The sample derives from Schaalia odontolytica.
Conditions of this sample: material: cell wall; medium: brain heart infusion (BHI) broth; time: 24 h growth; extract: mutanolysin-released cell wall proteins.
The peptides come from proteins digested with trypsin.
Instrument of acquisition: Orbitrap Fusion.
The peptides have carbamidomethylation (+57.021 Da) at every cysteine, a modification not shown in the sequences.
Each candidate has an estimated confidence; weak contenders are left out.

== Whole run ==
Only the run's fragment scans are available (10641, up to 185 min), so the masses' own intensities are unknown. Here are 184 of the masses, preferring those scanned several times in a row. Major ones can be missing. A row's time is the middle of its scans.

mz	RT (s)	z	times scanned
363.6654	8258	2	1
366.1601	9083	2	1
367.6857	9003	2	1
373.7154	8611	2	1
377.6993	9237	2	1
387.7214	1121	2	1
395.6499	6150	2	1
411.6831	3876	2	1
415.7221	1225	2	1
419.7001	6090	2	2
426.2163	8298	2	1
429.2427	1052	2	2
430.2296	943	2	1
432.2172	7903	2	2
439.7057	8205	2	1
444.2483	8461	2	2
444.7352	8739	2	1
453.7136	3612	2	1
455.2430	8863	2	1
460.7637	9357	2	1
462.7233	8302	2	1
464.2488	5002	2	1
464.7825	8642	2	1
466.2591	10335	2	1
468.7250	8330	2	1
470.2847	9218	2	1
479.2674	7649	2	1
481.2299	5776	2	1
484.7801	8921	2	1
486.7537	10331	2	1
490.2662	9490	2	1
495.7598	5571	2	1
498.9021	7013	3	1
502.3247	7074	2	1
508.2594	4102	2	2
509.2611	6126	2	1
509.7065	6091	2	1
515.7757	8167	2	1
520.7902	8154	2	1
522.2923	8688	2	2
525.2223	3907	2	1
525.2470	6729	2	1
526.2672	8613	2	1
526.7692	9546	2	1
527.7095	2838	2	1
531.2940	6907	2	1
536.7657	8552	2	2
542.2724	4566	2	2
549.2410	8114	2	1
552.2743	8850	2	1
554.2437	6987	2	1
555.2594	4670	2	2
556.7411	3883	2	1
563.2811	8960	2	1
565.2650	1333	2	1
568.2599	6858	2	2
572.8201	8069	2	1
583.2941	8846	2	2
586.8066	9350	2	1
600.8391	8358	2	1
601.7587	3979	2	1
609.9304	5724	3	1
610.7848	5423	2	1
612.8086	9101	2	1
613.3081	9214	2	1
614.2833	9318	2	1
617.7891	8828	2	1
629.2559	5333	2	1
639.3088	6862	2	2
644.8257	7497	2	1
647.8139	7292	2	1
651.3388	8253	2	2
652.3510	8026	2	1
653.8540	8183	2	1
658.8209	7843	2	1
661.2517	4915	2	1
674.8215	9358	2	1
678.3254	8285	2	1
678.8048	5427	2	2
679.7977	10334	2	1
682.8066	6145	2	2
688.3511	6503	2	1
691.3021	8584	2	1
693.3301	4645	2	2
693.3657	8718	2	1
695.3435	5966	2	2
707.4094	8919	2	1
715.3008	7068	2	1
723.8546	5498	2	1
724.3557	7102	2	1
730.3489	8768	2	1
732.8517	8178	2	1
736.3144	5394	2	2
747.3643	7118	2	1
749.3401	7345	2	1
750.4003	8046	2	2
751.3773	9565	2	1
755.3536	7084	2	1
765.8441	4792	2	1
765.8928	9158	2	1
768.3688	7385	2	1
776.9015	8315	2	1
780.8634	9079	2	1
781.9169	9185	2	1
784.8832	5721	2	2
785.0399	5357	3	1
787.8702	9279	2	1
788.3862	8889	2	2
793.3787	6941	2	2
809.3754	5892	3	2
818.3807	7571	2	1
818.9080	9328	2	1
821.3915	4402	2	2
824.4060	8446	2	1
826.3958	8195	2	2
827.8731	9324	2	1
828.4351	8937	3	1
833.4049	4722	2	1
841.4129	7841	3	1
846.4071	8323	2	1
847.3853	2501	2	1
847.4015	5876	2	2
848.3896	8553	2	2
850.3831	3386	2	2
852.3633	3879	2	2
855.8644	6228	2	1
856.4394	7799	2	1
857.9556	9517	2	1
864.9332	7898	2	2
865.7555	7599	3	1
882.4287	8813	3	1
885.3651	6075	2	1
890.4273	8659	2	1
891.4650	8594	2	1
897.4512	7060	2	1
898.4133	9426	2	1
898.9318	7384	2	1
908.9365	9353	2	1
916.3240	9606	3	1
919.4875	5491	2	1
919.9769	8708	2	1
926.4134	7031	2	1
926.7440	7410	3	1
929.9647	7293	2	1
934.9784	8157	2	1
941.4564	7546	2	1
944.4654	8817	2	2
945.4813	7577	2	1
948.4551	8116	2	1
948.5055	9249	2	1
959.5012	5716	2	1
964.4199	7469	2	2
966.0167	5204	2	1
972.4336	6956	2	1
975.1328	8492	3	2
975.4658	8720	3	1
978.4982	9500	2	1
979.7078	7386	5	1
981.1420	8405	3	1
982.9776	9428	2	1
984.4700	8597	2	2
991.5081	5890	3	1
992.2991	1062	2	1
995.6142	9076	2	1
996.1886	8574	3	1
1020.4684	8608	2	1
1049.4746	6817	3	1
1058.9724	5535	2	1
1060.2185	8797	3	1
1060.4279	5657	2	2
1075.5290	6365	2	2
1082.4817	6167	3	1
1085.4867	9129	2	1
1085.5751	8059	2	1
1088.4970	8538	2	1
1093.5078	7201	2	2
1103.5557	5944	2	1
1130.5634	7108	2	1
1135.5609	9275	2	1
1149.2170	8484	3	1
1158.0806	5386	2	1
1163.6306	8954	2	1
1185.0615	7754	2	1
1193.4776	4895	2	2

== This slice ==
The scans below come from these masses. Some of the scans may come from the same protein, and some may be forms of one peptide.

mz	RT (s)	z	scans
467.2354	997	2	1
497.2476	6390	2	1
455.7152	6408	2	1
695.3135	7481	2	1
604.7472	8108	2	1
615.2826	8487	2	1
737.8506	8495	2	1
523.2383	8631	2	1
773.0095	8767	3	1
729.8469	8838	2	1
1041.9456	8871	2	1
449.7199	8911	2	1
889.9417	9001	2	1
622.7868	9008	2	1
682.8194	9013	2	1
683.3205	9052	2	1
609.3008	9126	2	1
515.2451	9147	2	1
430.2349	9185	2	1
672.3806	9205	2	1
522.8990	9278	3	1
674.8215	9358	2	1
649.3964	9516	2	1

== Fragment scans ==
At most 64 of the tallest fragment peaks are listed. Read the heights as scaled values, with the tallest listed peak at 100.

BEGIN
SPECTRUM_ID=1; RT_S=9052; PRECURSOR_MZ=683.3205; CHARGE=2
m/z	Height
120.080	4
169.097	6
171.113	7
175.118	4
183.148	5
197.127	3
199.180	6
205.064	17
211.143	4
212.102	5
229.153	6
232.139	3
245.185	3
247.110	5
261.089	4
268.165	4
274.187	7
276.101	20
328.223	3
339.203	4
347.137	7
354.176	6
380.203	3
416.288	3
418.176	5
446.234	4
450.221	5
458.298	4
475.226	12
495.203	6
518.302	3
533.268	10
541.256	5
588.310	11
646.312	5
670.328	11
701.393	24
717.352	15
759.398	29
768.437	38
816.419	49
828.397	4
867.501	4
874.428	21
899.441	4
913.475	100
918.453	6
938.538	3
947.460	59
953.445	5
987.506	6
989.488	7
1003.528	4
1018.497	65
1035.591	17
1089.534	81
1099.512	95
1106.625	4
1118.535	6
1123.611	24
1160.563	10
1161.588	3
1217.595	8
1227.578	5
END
Proposed sequence: M(ox)GAAAMDLINEGR isolated at M+1
ID confidence: 99%
Annotation: 1089.534 is y10 | 1018.497 is y9 | 947.460 is y8 | 816.419 is y7 | 701.393 is y6 | 276.101 is b3 | 205.064 is b2 | 475.226 is y4 | 588.310 is y5 | 1160.563 is y11 | 1217.595 is y12 | 347.137 is b4 | 354.176 is b5-CH4SO | 212.102 is b3-CH4SO | 418.176 is b5 | 175.118 is y1 | 232.139 is y2

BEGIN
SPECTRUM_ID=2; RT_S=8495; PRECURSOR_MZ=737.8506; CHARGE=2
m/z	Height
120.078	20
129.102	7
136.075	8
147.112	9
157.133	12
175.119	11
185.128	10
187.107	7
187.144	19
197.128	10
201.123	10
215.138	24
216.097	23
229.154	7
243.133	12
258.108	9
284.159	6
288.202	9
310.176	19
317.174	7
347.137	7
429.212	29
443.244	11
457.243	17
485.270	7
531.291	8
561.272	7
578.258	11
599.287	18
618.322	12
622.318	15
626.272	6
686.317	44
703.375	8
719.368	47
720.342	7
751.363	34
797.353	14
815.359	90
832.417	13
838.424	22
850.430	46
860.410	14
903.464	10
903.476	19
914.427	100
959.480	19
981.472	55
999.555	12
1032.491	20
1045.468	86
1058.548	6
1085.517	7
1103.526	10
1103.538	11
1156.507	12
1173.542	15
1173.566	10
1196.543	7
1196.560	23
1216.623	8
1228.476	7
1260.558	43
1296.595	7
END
Proposed sequence: LTSQMVESGM(ox)FTK
ID confidence: 99%
Annotation: 914.427 is y8 | 815.359 is y7 | 1045.468 is y9 | 981.472 is y9-CH4SO | 850.430 is y8-CH4SO | 686.317 is y6 | 1260.558 is y11 | 751.363 is y7-CH4SO | 215.138 is b2 | 1196.560 is y11-CH4SO | 216.097 is int. SQ | 187.144 is a2 | 599.287 is y5 | 622.318 is y6-CH4SO | 797.353 is y7-H2O | 1156.507 is y10-NH3 | 578.258 is y10-H2O++ | 197.128 is b2-H2O | 147.112 is y1 | 347.137 is int. SQM | 129.102 is y1-H2O | 561.272 is b5 | 284.159 is b3-H2O

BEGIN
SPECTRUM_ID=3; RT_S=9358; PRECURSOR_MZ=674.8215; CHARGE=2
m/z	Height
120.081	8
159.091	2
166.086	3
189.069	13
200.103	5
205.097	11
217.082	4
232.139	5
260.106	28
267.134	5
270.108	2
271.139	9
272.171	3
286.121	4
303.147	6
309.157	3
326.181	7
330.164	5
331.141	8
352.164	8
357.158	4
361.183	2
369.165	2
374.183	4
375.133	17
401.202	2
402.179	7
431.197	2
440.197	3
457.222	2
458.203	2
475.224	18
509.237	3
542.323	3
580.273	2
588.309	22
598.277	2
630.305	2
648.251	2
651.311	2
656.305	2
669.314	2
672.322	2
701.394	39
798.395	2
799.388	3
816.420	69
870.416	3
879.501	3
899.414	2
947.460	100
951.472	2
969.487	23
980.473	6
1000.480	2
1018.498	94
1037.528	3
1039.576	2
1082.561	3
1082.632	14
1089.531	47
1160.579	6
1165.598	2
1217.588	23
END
Proposed sequence: MGAAAMDLINEGR
ID confidence: 99%
Annotation: 947.460 is y8 | 1018.498 is y9 | 816.420 is y7 | 1089.531 is y10 | 701.394 is y6 | 260.106 is b3 | 1217.588 is y12 | 588.309 is y5 | 475.224 is y4 | 189.069 is b2 | 271.139 is int. GAAA | 331.141 is b4 | 402.179 is b5 | 303.147 is a4 | 1160.579 is y11 | 200.103 is int. GAA | 232.139 is y2 | 374.183 is a5 | 799.388 is y7-NH3 | 458.203 is y4-NH3 | 1000.480 is y9-H2O | 361.183 is y3 | 431.197 is int. AMDL | 648.251 is b7

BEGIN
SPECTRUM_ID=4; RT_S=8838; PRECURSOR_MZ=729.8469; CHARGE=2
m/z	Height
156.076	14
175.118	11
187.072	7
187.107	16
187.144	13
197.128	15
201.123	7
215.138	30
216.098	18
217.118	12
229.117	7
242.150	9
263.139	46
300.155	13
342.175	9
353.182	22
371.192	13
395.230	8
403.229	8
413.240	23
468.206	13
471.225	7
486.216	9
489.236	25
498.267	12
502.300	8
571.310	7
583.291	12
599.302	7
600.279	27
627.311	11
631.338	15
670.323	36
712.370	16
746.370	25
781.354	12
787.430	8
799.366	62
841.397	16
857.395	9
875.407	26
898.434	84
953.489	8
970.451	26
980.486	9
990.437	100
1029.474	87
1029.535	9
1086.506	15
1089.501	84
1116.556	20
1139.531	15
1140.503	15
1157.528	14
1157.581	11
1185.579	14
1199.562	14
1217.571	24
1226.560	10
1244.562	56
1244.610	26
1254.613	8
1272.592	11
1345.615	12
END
Against scan 2, this peptide measures about 16.01 Da lighter. The peaks in common include that scan's b2. Moved by the same mass: that scan's y5 to 583.291, y6 to 670.323, y7 to 799.366, y8 to 898.434, y9 to 1029.474.
Proposed sequence: LTSQMVESGMFTK
ID confidence: 90%
Annotation: 1029.474 is y9 | 898.434 is y8 | 799.366 is y7 | 1244.562 is y11 | 670.323 is y6 | 215.138 is b2 | 197.128 is b2-H2O | 1139.531 is y10-H2O | 1140.503 is y10-NH3 | 1157.528 is y10 | 187.144 is a2 | 781.354 is y7-H2O | 1345.615 is y12 | 583.291 is y5 | 1226.560 is y11-H2O | 395.230 is y3

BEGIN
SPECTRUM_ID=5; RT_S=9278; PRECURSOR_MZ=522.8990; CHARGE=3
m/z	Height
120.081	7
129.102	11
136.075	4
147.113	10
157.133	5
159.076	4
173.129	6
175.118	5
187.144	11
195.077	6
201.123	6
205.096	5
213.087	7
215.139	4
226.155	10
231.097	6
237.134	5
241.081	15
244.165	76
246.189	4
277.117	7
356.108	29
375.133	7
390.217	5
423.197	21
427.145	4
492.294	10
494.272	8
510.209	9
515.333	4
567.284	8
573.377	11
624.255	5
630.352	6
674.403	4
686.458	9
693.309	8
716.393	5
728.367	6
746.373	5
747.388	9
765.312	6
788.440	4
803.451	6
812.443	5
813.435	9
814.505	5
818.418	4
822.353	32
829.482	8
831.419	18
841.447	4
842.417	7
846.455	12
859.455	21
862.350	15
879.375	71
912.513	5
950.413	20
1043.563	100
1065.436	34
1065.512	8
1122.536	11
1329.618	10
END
Proposed sequence: EEDAGPTNHWADPK
ID confidence: 90%
Annotation: 244.165 is y2 | 356.108 is b3-H2O | 241.081 is b2-H2O | 129.102 is y1-H2O | 1122.536 is y10 | 147.113 is y1 | 226.155 is y2-H2O | 1065.512 is y9 | 231.097 is a2 | 427.145 is b4-H2O

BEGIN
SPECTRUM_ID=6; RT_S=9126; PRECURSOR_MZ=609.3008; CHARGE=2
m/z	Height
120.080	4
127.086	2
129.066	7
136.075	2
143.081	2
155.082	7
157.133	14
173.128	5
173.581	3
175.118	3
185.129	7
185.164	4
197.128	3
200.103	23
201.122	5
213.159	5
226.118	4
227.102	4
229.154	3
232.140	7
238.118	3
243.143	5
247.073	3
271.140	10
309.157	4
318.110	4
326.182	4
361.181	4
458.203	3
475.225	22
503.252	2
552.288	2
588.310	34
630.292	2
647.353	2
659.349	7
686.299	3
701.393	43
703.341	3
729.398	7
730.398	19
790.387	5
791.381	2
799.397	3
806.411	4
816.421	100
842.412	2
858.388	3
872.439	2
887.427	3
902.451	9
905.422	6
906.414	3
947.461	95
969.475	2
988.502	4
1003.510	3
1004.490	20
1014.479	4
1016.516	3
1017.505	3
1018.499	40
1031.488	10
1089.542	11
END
Compared with scan 3, this peptide measures about 131.04 Da lighter. Recurring here: that scan's y3, y4, y5, y6, y7, y8, y9 and y10. Shifted by that mass: scan 3's b3 to 129.066 (b2 here), b4 to 200.103 (b3 here), b5 to 271.140 (b4 here).
Proposed sequence: GAAAMDLINEGR
ID confidence: 99%
Annotation: 816.421 is y7 | 947.461 is y8 | 701.393 is y6 | 1018.499 is y9 | 588.310 is y5 | 200.103 is b3 | 475.225 is y4 | 1089.542 is y10 | 271.140 is b4 | 232.140 is y2 | 129.066 is b2 | 243.143 is a4 | 318.110 is int. AMD | 361.181 is y3 | 799.397 is y7-NH3 | 247.073 is int. MD | 175.118 is y1 | 458.203 is y4-NH3 | 143.081 is int. AA | 630.292 is b7

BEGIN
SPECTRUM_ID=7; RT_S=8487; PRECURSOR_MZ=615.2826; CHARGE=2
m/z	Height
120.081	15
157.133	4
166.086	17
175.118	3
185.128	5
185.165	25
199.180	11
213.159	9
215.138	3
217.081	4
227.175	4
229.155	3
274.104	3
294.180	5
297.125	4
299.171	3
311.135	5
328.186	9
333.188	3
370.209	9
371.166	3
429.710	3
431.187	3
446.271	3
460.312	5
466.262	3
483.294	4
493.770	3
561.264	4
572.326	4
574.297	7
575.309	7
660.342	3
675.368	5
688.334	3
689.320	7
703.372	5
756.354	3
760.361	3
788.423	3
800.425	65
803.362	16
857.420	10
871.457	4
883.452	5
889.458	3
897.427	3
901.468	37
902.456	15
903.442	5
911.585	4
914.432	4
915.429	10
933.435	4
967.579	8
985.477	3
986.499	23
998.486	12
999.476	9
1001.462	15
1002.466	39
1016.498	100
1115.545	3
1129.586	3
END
Proposed sequence: LTSQMVESGMF
ID confidence: 70%
Close rivals: another sequence or form (prob. 30%)
Annotation: 166.086 is y1 | 120.081 is imm. F | 915.429 is b9-H2O | 297.125 is y2 | 561.264 is b5 | 933.435 is b9 | 660.342 is b6 | 215.138 is b2

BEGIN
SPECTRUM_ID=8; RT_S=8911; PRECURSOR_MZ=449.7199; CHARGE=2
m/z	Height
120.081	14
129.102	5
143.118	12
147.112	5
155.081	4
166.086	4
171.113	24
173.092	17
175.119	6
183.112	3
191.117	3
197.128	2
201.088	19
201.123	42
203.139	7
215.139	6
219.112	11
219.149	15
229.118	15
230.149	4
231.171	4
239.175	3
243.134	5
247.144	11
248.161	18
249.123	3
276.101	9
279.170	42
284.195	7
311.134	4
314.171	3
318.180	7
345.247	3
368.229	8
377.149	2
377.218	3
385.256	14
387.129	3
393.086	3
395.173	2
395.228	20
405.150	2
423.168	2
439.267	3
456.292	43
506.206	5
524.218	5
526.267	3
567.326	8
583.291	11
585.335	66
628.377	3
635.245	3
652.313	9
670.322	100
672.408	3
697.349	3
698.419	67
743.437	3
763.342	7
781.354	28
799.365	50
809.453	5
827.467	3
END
Compared with scan 4, the neutral mass is about 560.25 Da lighter. The peaks in common include scan 4's y3, y5, y6 and y7.
Proposed sequence: VESGMFTK
ID confidence: 99%
Annotation: 670.322 is y6 | 799.365 is y7 | 201.123 is a2 | 781.354 is y7-H2O | 395.228 is y3 | 248.161 is y2 | 229.118 is b2 | 120.081 is imm. F | 583.291 is y5 | 276.101 is int. SGM | 652.313 is y6-H2O | 129.102 is y1-H2O | 147.112 is y1 | 230.149 is y2-H2O | 526.267 is y4 | 377.218 is y3-H2O | 423.168 is int. SGMF

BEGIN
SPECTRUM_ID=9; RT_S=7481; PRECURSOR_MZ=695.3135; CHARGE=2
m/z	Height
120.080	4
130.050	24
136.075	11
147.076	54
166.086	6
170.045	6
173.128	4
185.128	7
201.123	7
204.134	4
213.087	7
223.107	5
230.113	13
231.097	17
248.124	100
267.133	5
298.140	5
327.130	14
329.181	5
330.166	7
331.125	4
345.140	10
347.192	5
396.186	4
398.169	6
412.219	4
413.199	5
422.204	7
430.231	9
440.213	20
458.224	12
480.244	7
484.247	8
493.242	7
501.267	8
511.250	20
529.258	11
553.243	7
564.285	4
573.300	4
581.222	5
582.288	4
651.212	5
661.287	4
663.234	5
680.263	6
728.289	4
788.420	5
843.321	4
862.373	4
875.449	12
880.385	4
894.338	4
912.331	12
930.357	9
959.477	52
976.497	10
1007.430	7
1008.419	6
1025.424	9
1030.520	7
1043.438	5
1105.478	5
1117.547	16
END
Proposed sequence: YSNSEFDSLVTQ
ID confidence: 99%
Annotation: 248.124 is y2 | 147.076 is y1 | 130.050 is y1-NH3 | 231.097 is y2-NH3 | 230.113 is y2-H2O | 912.331 is b8-H2O | 136.075 is imm. Y | 1025.424 is b9-H2O | 930.357 is b8 | 201.123 is int. SL | 330.166 is y3-NH3 | 581.222 is b5 | 223.107 is a2 | 1043.438 is b9 | 329.181 is y3-H2O | 347.192 is y3 | 843.321 is b7 | 173.128 is int. SL-CO | 331.125 is int. NSE | 120.080 is imm. F | 728.289 is b6

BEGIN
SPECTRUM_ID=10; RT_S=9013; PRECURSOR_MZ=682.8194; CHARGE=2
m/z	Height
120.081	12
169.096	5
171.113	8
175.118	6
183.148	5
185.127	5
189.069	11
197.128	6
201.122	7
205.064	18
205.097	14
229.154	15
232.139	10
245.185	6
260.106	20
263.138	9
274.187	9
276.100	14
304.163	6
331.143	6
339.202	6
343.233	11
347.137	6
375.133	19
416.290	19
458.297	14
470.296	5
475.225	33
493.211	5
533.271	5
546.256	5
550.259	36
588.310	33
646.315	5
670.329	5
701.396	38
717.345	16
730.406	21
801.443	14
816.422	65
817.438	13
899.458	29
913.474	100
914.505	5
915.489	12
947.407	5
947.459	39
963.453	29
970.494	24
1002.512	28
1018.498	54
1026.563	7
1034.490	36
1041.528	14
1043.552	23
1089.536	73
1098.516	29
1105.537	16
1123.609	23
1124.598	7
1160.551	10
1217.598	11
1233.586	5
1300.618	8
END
Relative to scan 3, this peptide measures about 16.00 Da heavier. Recurring here: scan 3's y4, y5, y6, y7, y8, y9, y10 and y12. Shifted by that mass: that scan's b2 to 205.064, b3 to 276.100, b4 to 347.137.
Proposed sequence: M(ox)GAAAMDLINEGR
ID confidence: 90%
Close rivals: MGAAAM(ox)DLINEGR (prob. 10%)
Annotation, taking the likeliest candidate: 1089.536 is y10 | 816.422 is y7 | 1018.498 is y9 | 947.459 is y8 | 701.396 is y6 | 588.310 is y5 | 475.225 is y4 | 205.064 is b2 | 276.100 is b3 | 1217.598 is y12 | 232.139 is y2 | 175.118 is y1 | 347.137 is b4

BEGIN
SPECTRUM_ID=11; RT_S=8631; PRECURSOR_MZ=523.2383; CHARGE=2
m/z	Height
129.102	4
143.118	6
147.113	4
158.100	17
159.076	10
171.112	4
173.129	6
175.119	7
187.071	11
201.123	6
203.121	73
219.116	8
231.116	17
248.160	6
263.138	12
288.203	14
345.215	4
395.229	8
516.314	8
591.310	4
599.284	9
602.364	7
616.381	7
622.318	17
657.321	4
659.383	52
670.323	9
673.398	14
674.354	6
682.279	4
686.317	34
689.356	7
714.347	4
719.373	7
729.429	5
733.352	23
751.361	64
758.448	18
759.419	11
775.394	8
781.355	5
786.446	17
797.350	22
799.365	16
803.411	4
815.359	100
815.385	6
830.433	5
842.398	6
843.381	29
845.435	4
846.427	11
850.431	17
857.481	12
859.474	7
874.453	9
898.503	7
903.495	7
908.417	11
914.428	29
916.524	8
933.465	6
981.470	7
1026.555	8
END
Relative to scan 2, this peptide measures about 429.22 Da lighter. Shared peaks include scan 2's y1, y5, y6, y7 and y8.
Proposed sequence: MVESGM(ox)FTK
ID confidence: 99%
Annotation: 815.359 is y7 | 203.121 is a2 | 751.361 is y7-CH4SO | 686.317 is y6 | 914.428 is y8 | 797.350 is y7-H2O | 850.431 is y8-CH4SO | 231.116 is b2 | 622.318 is y6-CH4SO | 599.284 is y5 | 395.229 is y3 | 248.160 is y2 | 129.102 is y1-H2O | 147.113 is y1

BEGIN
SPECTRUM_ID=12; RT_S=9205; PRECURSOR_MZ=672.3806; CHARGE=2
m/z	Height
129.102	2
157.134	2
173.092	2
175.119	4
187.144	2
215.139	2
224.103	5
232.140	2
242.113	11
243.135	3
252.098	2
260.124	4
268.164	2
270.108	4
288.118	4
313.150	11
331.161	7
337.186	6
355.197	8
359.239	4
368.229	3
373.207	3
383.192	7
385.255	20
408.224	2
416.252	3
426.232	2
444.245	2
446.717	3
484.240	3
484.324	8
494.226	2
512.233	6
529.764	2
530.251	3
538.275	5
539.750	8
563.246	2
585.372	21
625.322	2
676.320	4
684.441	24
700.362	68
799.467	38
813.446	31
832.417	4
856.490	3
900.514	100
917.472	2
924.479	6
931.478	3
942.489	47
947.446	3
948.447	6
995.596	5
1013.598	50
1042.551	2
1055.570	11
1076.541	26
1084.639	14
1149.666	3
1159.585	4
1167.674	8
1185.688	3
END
Proposed sequence: ASTALTDVTVPIR
ID confidence: 99%
Annotation: 900.514 is y8 | 1013.598 is y9 | 799.467 is y7 | 684.441 is y6 | 585.372 is y5 | 385.255 is y3 | 1084.639 is y10 | 242.113 is b3-H2O | 313.150 is b4-H2O | 484.324 is y4 | 1167.674 is y11-H2O | 331.161 is b4 | 995.596 is y9-H2O | 175.119 is y1 | 260.124 is b3 | 1185.688 is y11 | 368.229 is y3-NH3 | 416.252 is a5 | 373.207 is int. STAL | 426.232 is b5-H2O | 444.245 is b5 | 187.144 is int. LT-CO | 173.092 is int. TA | 215.139 is int. LT

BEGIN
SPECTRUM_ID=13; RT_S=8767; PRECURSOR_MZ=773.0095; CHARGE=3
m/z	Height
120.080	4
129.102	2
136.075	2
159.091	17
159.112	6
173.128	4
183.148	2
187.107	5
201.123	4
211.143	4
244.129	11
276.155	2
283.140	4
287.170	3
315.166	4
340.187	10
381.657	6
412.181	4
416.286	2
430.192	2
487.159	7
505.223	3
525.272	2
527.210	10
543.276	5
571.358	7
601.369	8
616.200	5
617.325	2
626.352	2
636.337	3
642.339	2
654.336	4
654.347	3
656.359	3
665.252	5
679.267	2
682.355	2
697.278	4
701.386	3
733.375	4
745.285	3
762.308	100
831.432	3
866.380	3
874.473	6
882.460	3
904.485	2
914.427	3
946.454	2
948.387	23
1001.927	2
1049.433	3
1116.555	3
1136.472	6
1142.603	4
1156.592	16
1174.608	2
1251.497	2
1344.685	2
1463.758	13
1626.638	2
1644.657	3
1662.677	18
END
Proposed sequence: VGVPLEEGQEDDTWPCNDEK
ID confidence: 90%
Annotation: 762.308 is y6 | 948.387 is y7 | 159.091 is imm. W | 340.187 is int. PLE | 487.159 is int. PCND | 381.657 is y6++ | 665.252 is y5 | 616.200 is int. PCNDE | 211.143 is int. PL | 505.223 is y4 | 1049.433 is y8 | 745.285 is y6-NH3 | 276.155 is y2 | 183.148 is int. PL-CO | 129.102 is a2

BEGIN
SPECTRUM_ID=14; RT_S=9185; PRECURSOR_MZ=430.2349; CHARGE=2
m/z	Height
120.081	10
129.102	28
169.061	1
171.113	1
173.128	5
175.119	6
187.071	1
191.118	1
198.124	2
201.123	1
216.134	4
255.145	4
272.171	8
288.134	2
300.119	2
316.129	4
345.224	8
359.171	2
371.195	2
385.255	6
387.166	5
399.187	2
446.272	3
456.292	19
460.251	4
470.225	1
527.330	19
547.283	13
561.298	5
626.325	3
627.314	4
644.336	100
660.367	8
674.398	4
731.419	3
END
Proposed sequence: SKPSDVAR
ID confidence: 99%
Annotation: 644.336 is y6 | 547.283 is y5 | 345.224 is y3 | 175.119 is y1 | 627.314 is y6-NH3 | 216.134 is b2 | 460.251 is y4 | 626.325 is y6-H2O | 300.119 is int. PSD | 198.124 is b2-H2O | 399.187 is int. PSDV | 470.225 is int. PSDVA | 171.113 is int. VA

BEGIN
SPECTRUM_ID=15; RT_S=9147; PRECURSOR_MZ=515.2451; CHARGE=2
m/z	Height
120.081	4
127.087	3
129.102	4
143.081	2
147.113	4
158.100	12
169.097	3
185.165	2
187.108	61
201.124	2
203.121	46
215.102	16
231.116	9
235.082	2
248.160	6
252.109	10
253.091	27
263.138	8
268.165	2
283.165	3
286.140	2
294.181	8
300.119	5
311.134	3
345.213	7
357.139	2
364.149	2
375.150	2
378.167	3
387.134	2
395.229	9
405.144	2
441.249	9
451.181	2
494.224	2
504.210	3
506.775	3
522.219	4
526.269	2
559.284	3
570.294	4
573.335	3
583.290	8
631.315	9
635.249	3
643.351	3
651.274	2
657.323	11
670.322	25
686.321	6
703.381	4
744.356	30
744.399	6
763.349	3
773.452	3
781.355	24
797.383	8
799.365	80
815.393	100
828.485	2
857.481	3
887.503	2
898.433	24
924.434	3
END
Compared with scan 11, this peptide measures about 15.99 Da lighter. Shared peaks include that scan's b2, y1, y2 and y3. Moved by the same mass: that scan's y5 to 583.290, y6 to 670.322, y7 to 799.365, y8 to 898.433.
Proposed sequence: MVESGMFTK
ID confidence: 90%
Annotation: 799.365 is y7 | 203.121 is a2 | 670.322 is y6 | 898.433 is y8 | 781.355 is y7-H2O | 231.116 is b2 | 395.229 is y3 | 583.290 is y5 | 248.160 is y2 | 129.102 is y1-H2O | 120.081 is imm. F | 147.113 is y1 | 504.210 is b5 | 635.249 is b6 | 526.269 is y4 | 405.144 is int. ESGM

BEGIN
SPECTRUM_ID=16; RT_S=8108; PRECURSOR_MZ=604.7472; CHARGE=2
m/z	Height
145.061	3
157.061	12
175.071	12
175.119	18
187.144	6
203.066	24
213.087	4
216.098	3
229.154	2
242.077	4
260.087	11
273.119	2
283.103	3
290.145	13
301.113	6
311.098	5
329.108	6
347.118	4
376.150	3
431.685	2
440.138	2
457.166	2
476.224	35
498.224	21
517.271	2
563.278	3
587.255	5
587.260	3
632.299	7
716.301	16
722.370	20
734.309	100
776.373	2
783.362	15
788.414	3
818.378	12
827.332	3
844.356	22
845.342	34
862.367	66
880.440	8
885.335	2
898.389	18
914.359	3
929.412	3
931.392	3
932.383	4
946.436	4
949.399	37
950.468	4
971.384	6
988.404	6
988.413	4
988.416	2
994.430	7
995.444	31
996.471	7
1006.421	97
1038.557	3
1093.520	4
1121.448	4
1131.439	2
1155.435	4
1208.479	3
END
Proposed sequence: SDGSQEEWDR
ID confidence: 99%
Annotation: 734.309 is y5 | 1006.421 is y8 | 862.367 is y6 | 949.399 is y7 | 476.224 is y3 | 845.342 is y6-NH3 | 203.066 is b2 | 844.356 is y6-H2O | 175.119 is y1 | 716.301 is y5-H2O | 290.145 is y2 | 175.071 is a2 | 260.087 is b3 | 329.108 is b4-H2O | 587.255 is y4-H2O | 1121.448 is y9 | 242.077 is b3-H2O | 988.413 is y8-H2O | 347.118 is b4 | 216.098 is int. SQ | 931.392 is y7-H2O | 1208.479 is parent | 145.061 is int. GS | 273.119 is y2-NH3 | 457.166 is b5-H2O | 431.685 is y6++

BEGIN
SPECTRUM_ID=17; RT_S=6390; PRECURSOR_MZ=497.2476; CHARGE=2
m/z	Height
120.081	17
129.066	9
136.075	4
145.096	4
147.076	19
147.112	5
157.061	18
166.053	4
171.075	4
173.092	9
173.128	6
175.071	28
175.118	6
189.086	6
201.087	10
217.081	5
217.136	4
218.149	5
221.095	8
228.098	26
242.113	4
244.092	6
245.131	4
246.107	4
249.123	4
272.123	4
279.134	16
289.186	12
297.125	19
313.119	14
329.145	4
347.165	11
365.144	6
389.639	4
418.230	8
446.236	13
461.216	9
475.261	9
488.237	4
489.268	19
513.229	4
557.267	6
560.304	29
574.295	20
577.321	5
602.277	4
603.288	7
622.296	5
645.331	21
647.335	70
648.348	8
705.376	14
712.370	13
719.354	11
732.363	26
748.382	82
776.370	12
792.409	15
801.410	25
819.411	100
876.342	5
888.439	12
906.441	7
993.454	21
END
Proposed sequence: SSATSAAEAAK
ID confidence: 99%
Annotation: 819.411 is y9 | 748.382 is y8 | 647.335 is y7 | 560.304 is y6 | 175.071 is b2 | 228.098 is b3-H2O | 801.410 is y9-H2O | 147.076 is a2 | 489.268 is y5 | 157.061 is b2-H2O | 888.439 is y10-H2O | 289.186 is y3 | 201.087 is int. AE | 173.092 is int. AT | 418.230 is y4 | 906.441 is y10 | 189.086 is int. TS | 218.149 is y2 | 147.112 is y1 | 272.123 is int. AAE | 145.096 is int. AT-CO | 329.145 is b4-H2O | 171.075 is int. TS-H2O | 488.237 is parent-H2O++ | 246.107 is b3

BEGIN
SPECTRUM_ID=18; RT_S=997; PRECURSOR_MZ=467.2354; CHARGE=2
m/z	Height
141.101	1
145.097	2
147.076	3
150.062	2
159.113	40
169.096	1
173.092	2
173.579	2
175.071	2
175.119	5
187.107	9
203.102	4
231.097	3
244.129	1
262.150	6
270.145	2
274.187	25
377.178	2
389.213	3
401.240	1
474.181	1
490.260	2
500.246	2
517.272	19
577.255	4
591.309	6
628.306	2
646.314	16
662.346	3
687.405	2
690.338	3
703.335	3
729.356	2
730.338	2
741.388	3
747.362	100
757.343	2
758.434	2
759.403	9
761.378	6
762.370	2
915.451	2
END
Proposed sequence: SVTEQDVR
ID confidence: 99%
Annotation: 747.362 is y6 | 159.113 is a2 | 274.187 is y2 | 517.272 is y4 | 646.314 is y5 | 187.107 is b2 | 175.119 is y1 | 203.102 is int. TE-CO | 389.213 is y3 | 231.097 is int. TE | 730.338 is y6-NH3 | 270.145 is b3-H2O | 500.246 is y4-NH3 | 729.356 is y6-H2O | 628.306 is y5-H2O | 169.096 is b2-H2O | 474.181 is int. TEQD

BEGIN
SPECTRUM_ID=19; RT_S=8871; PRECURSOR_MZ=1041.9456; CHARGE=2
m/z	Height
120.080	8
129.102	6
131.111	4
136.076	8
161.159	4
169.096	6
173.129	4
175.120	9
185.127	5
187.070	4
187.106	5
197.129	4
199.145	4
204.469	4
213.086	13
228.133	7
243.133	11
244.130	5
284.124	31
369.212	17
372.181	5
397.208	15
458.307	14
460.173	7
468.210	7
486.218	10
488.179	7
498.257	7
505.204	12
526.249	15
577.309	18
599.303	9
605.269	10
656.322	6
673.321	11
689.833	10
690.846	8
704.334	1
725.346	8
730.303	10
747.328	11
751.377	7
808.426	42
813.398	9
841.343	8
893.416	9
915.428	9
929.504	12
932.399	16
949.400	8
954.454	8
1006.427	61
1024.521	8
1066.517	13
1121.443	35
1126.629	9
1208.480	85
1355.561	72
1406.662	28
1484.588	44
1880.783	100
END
Compared with scan 16, this peptide measures about 874.40 Da heavier. Shared peaks include scan 16's y1, y7, y8 and y9.
Proposed sequence: TTPDAIEFSDGSQEEWDR
ID confidence: 99%
Annotation: 1880.783 is y16 | 1208.480 is y10 | 1355.561 is y11 | 1006.427 is y8 | 1484.588 is y12 | 1121.443 is y9 | 284.124 is int. PDA | 932.399 is y16-NH3++ | 397.208 is int. PDAI | 526.249 is int. PDAIE | 213.086 is int. PD | 243.133 is int. IE | 673.321 is int. PDAIEF | 605.269 is y4 | 486.218 is b5 | 175.120 is y1 | 599.303 is b6 | 949.400 is y7 | 120.080 is imm. F | 468.210 is b5-H2O | 185.127 is int. AI | 187.070 is int. DA

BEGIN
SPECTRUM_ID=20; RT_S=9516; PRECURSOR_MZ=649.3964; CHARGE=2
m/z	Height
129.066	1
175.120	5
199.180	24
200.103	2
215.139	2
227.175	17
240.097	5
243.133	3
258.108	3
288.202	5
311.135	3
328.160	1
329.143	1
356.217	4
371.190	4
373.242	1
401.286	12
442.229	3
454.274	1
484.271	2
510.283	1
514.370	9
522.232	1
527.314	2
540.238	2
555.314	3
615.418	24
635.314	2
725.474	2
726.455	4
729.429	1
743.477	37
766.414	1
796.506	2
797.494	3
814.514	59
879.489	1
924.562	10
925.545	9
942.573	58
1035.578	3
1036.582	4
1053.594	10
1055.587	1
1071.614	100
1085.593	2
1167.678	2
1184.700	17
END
Proposed sequence: ILEQAQTILLR
ID confidence: 99%
Annotation: 1071.614 is y9 | 814.514 is y7 | 942.573 is y8 | 743.477 is y6 | 615.418 is y5 | 199.180 is a2 | 1184.700 is y10 | 227.175 is b2 | 401.286 is y3 | 924.562 is y8-H2O | 514.370 is y4 | 925.545 is y8-NH3 | 288.202 is y2 | 175.120 is y1 | 240.097 is int. EQ-H2O | 356.217 is b3 | 371.190 is int. LEQ | 726.455 is y6-NH3 | 311.135 is int. EQA-H2O | 797.494 is y7-NH3 | 258.108 is int. EQ | 442.229 is int. LEQA | 243.133 is int. LE | 555.314 is b5 | 215.139 is int. TI | 796.506 is y7-H2O | 484.271 is b4 | 1167.678 is y10-NH3 | 200.103 is int. QA | 879.489 is b8-H2O | 328.160 is int. QAQ | 766.414 is b7-H2O | 329.143 is int. EQA

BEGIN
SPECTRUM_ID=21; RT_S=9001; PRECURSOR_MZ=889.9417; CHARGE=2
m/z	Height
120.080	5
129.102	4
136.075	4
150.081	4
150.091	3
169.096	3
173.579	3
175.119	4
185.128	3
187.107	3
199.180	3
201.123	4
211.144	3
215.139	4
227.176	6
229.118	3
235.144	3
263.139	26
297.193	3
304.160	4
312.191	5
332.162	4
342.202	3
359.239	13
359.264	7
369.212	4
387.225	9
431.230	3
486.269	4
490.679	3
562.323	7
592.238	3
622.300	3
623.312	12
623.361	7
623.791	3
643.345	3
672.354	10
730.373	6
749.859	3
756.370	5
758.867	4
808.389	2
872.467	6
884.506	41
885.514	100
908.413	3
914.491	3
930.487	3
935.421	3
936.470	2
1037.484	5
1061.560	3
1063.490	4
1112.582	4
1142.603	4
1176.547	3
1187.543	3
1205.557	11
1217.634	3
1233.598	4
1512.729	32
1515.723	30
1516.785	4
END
Proposed sequence: TPGTPLPEDEPAPLTPF
ID confidence: 45%
Close rivals: another sequence or form (prob. 55%)
Annotation: 263.139 is y2 | 1205.557 is b12 | 120.080 is imm. F | 1037.484 is b10 | 1187.543 is b12-H2O

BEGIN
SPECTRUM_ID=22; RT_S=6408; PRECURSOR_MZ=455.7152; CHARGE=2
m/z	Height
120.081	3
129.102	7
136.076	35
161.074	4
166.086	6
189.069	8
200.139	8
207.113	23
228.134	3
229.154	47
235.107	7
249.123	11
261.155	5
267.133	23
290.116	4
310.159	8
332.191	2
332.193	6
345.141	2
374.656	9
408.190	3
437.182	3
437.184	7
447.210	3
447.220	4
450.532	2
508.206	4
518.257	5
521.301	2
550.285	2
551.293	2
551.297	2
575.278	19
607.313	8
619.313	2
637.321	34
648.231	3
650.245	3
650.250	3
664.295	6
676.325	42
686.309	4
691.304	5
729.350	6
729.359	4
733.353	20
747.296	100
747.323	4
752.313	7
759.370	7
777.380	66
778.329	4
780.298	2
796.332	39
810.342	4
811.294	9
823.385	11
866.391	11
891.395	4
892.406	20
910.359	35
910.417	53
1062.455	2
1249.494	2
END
Proposed sequence: YATGADANK
ID confidence: 99%
Annotation: 747.296 is b8-NH3 | 676.325 is y7 | 136.076 is imm. Y | 207.113 is a2 | 575.278 is y6 | 129.102 is y1-H2O | 235.107 is b2 | 729.350 is y8-H2O | 332.193 is y3 | 261.155 is y2 | 518.257 is y5 | 447.220 is y4 | 345.141 is int. TGAD

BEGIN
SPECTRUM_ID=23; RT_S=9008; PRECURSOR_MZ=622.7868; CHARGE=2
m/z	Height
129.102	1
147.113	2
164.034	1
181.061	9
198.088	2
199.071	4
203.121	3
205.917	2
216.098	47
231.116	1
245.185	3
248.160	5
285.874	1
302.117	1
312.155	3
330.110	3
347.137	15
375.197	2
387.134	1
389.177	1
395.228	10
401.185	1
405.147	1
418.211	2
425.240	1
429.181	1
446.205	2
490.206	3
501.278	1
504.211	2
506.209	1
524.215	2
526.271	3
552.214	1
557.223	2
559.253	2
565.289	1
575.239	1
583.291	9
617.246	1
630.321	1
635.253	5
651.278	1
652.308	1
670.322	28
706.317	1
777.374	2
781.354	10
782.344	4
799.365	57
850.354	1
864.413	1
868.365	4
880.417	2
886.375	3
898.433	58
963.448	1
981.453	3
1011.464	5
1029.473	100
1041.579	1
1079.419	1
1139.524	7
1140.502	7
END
Relative to scan 4, the neutral mass is about 214.12 Da lighter. Recurring here: that scan's y3, y5, y6, y7, y8 and y9.
Proposed sequence: SQMVESGMFTK
ID confidence: 99%
Annotation: 1029.473 is y9 | 898.433 is y8 | 799.365 is y7 | 216.098 is b2 | 670.322 is y6 | 347.137 is b3 | 395.228 is y3 | 781.354 is y7-H2O | 583.291 is y5 | 1140.502 is y10-NH3 | 1139.524 is y10-H2O | 1011.464 is y9-H2O | 248.160 is y2 | 199.071 is b2-NH3 | 782.344 is y7-NH3 | 203.121 is int. MV-CO | 526.271 is y4 | 330.110 is b3-NH3 | 147.113 is y1 | 880.417 is y8-H2O | 418.211 is a4 | 446.205 is b4 | 198.088 is b2-H2O | 405.147 is int. ESGM | 231.116 is int. MV | 652.308 is y6-H2O | 429.181 is b4-NH3 | 129.102 is y1-H2O

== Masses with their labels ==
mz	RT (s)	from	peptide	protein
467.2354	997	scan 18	SVTEQDVR	pckG
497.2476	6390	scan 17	SSATSAAEAAK	ABC transporter substrate-binding protein (A0A0V8RZI8)
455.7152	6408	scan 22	YATGADANK	ABC transporter substrate-binding protein (A0A0V8RZI8)
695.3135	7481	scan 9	YSNSEFDSLVTQ	ABC transporter substrate-binding protein (A0A0V8RZI8)
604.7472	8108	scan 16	SDGSQEEWDR	pckG
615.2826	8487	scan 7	LTSQMVESGMF (uncertain)	pckG, if the peptide is right
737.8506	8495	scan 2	LTSQMVESGM(ox)FTK	pckG
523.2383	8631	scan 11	MVESGM(ox)FTK	pckG
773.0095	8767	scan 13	VGVPLEEGQEDDTWPCNDEK	a variant or close relative of pckG
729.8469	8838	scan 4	LTSQMVESGMFTK	pckG
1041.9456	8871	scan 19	TTPDAIEFSDGSQEEWDR	pckG
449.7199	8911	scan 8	VESGMFTK	pckG
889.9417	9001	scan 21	TPGTPLPEDEPAPLTPF (only a guess)	S9 family peptidase (A0A2I1HYW0), if the peptide is right
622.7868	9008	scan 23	SQMVESGMFTK	pckG
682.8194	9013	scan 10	M(ox)GAAAMDLINEGR (site uncertain)	pckG
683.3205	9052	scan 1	M(ox)GAAAMDLINEGR isolated at M+1	pckG
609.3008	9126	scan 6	GAAAMDLINEGR	pckG
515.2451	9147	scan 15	MVESGMFTK	pckG
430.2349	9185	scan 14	SKPSDVAR	pckG
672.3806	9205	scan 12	ASTALTDVTVPIR	S9 family peptidase (A0A2I1HYW0)
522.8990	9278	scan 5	EEDAGPTNHWADPK	pckG
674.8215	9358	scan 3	MGAAAMDLINEGR	pckG
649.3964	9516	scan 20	ILEQAQTILLR	ABC transporter substrate-binding protein (A0A0V8RZI8)

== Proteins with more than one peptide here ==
- Scans 1, 2, 3, 4, 5, 6, 8, 10, 11, 13, 14, 15, 16, 18, 19 and 23: 12 peptides of Phosphoenolpyruvate carboxykinase [GTP] (pckG, A0A0V8RYG4) or of its close relatives. Scan 7 may belong here too.
- Scans 9, 17, 20 and 22: 4 peptides of ABC transporter substrate-binding protein (APY09_03500, A0A0V8RZI8). These scans cover residues 448-456, 459-470 and 472-493 of its 532 residues.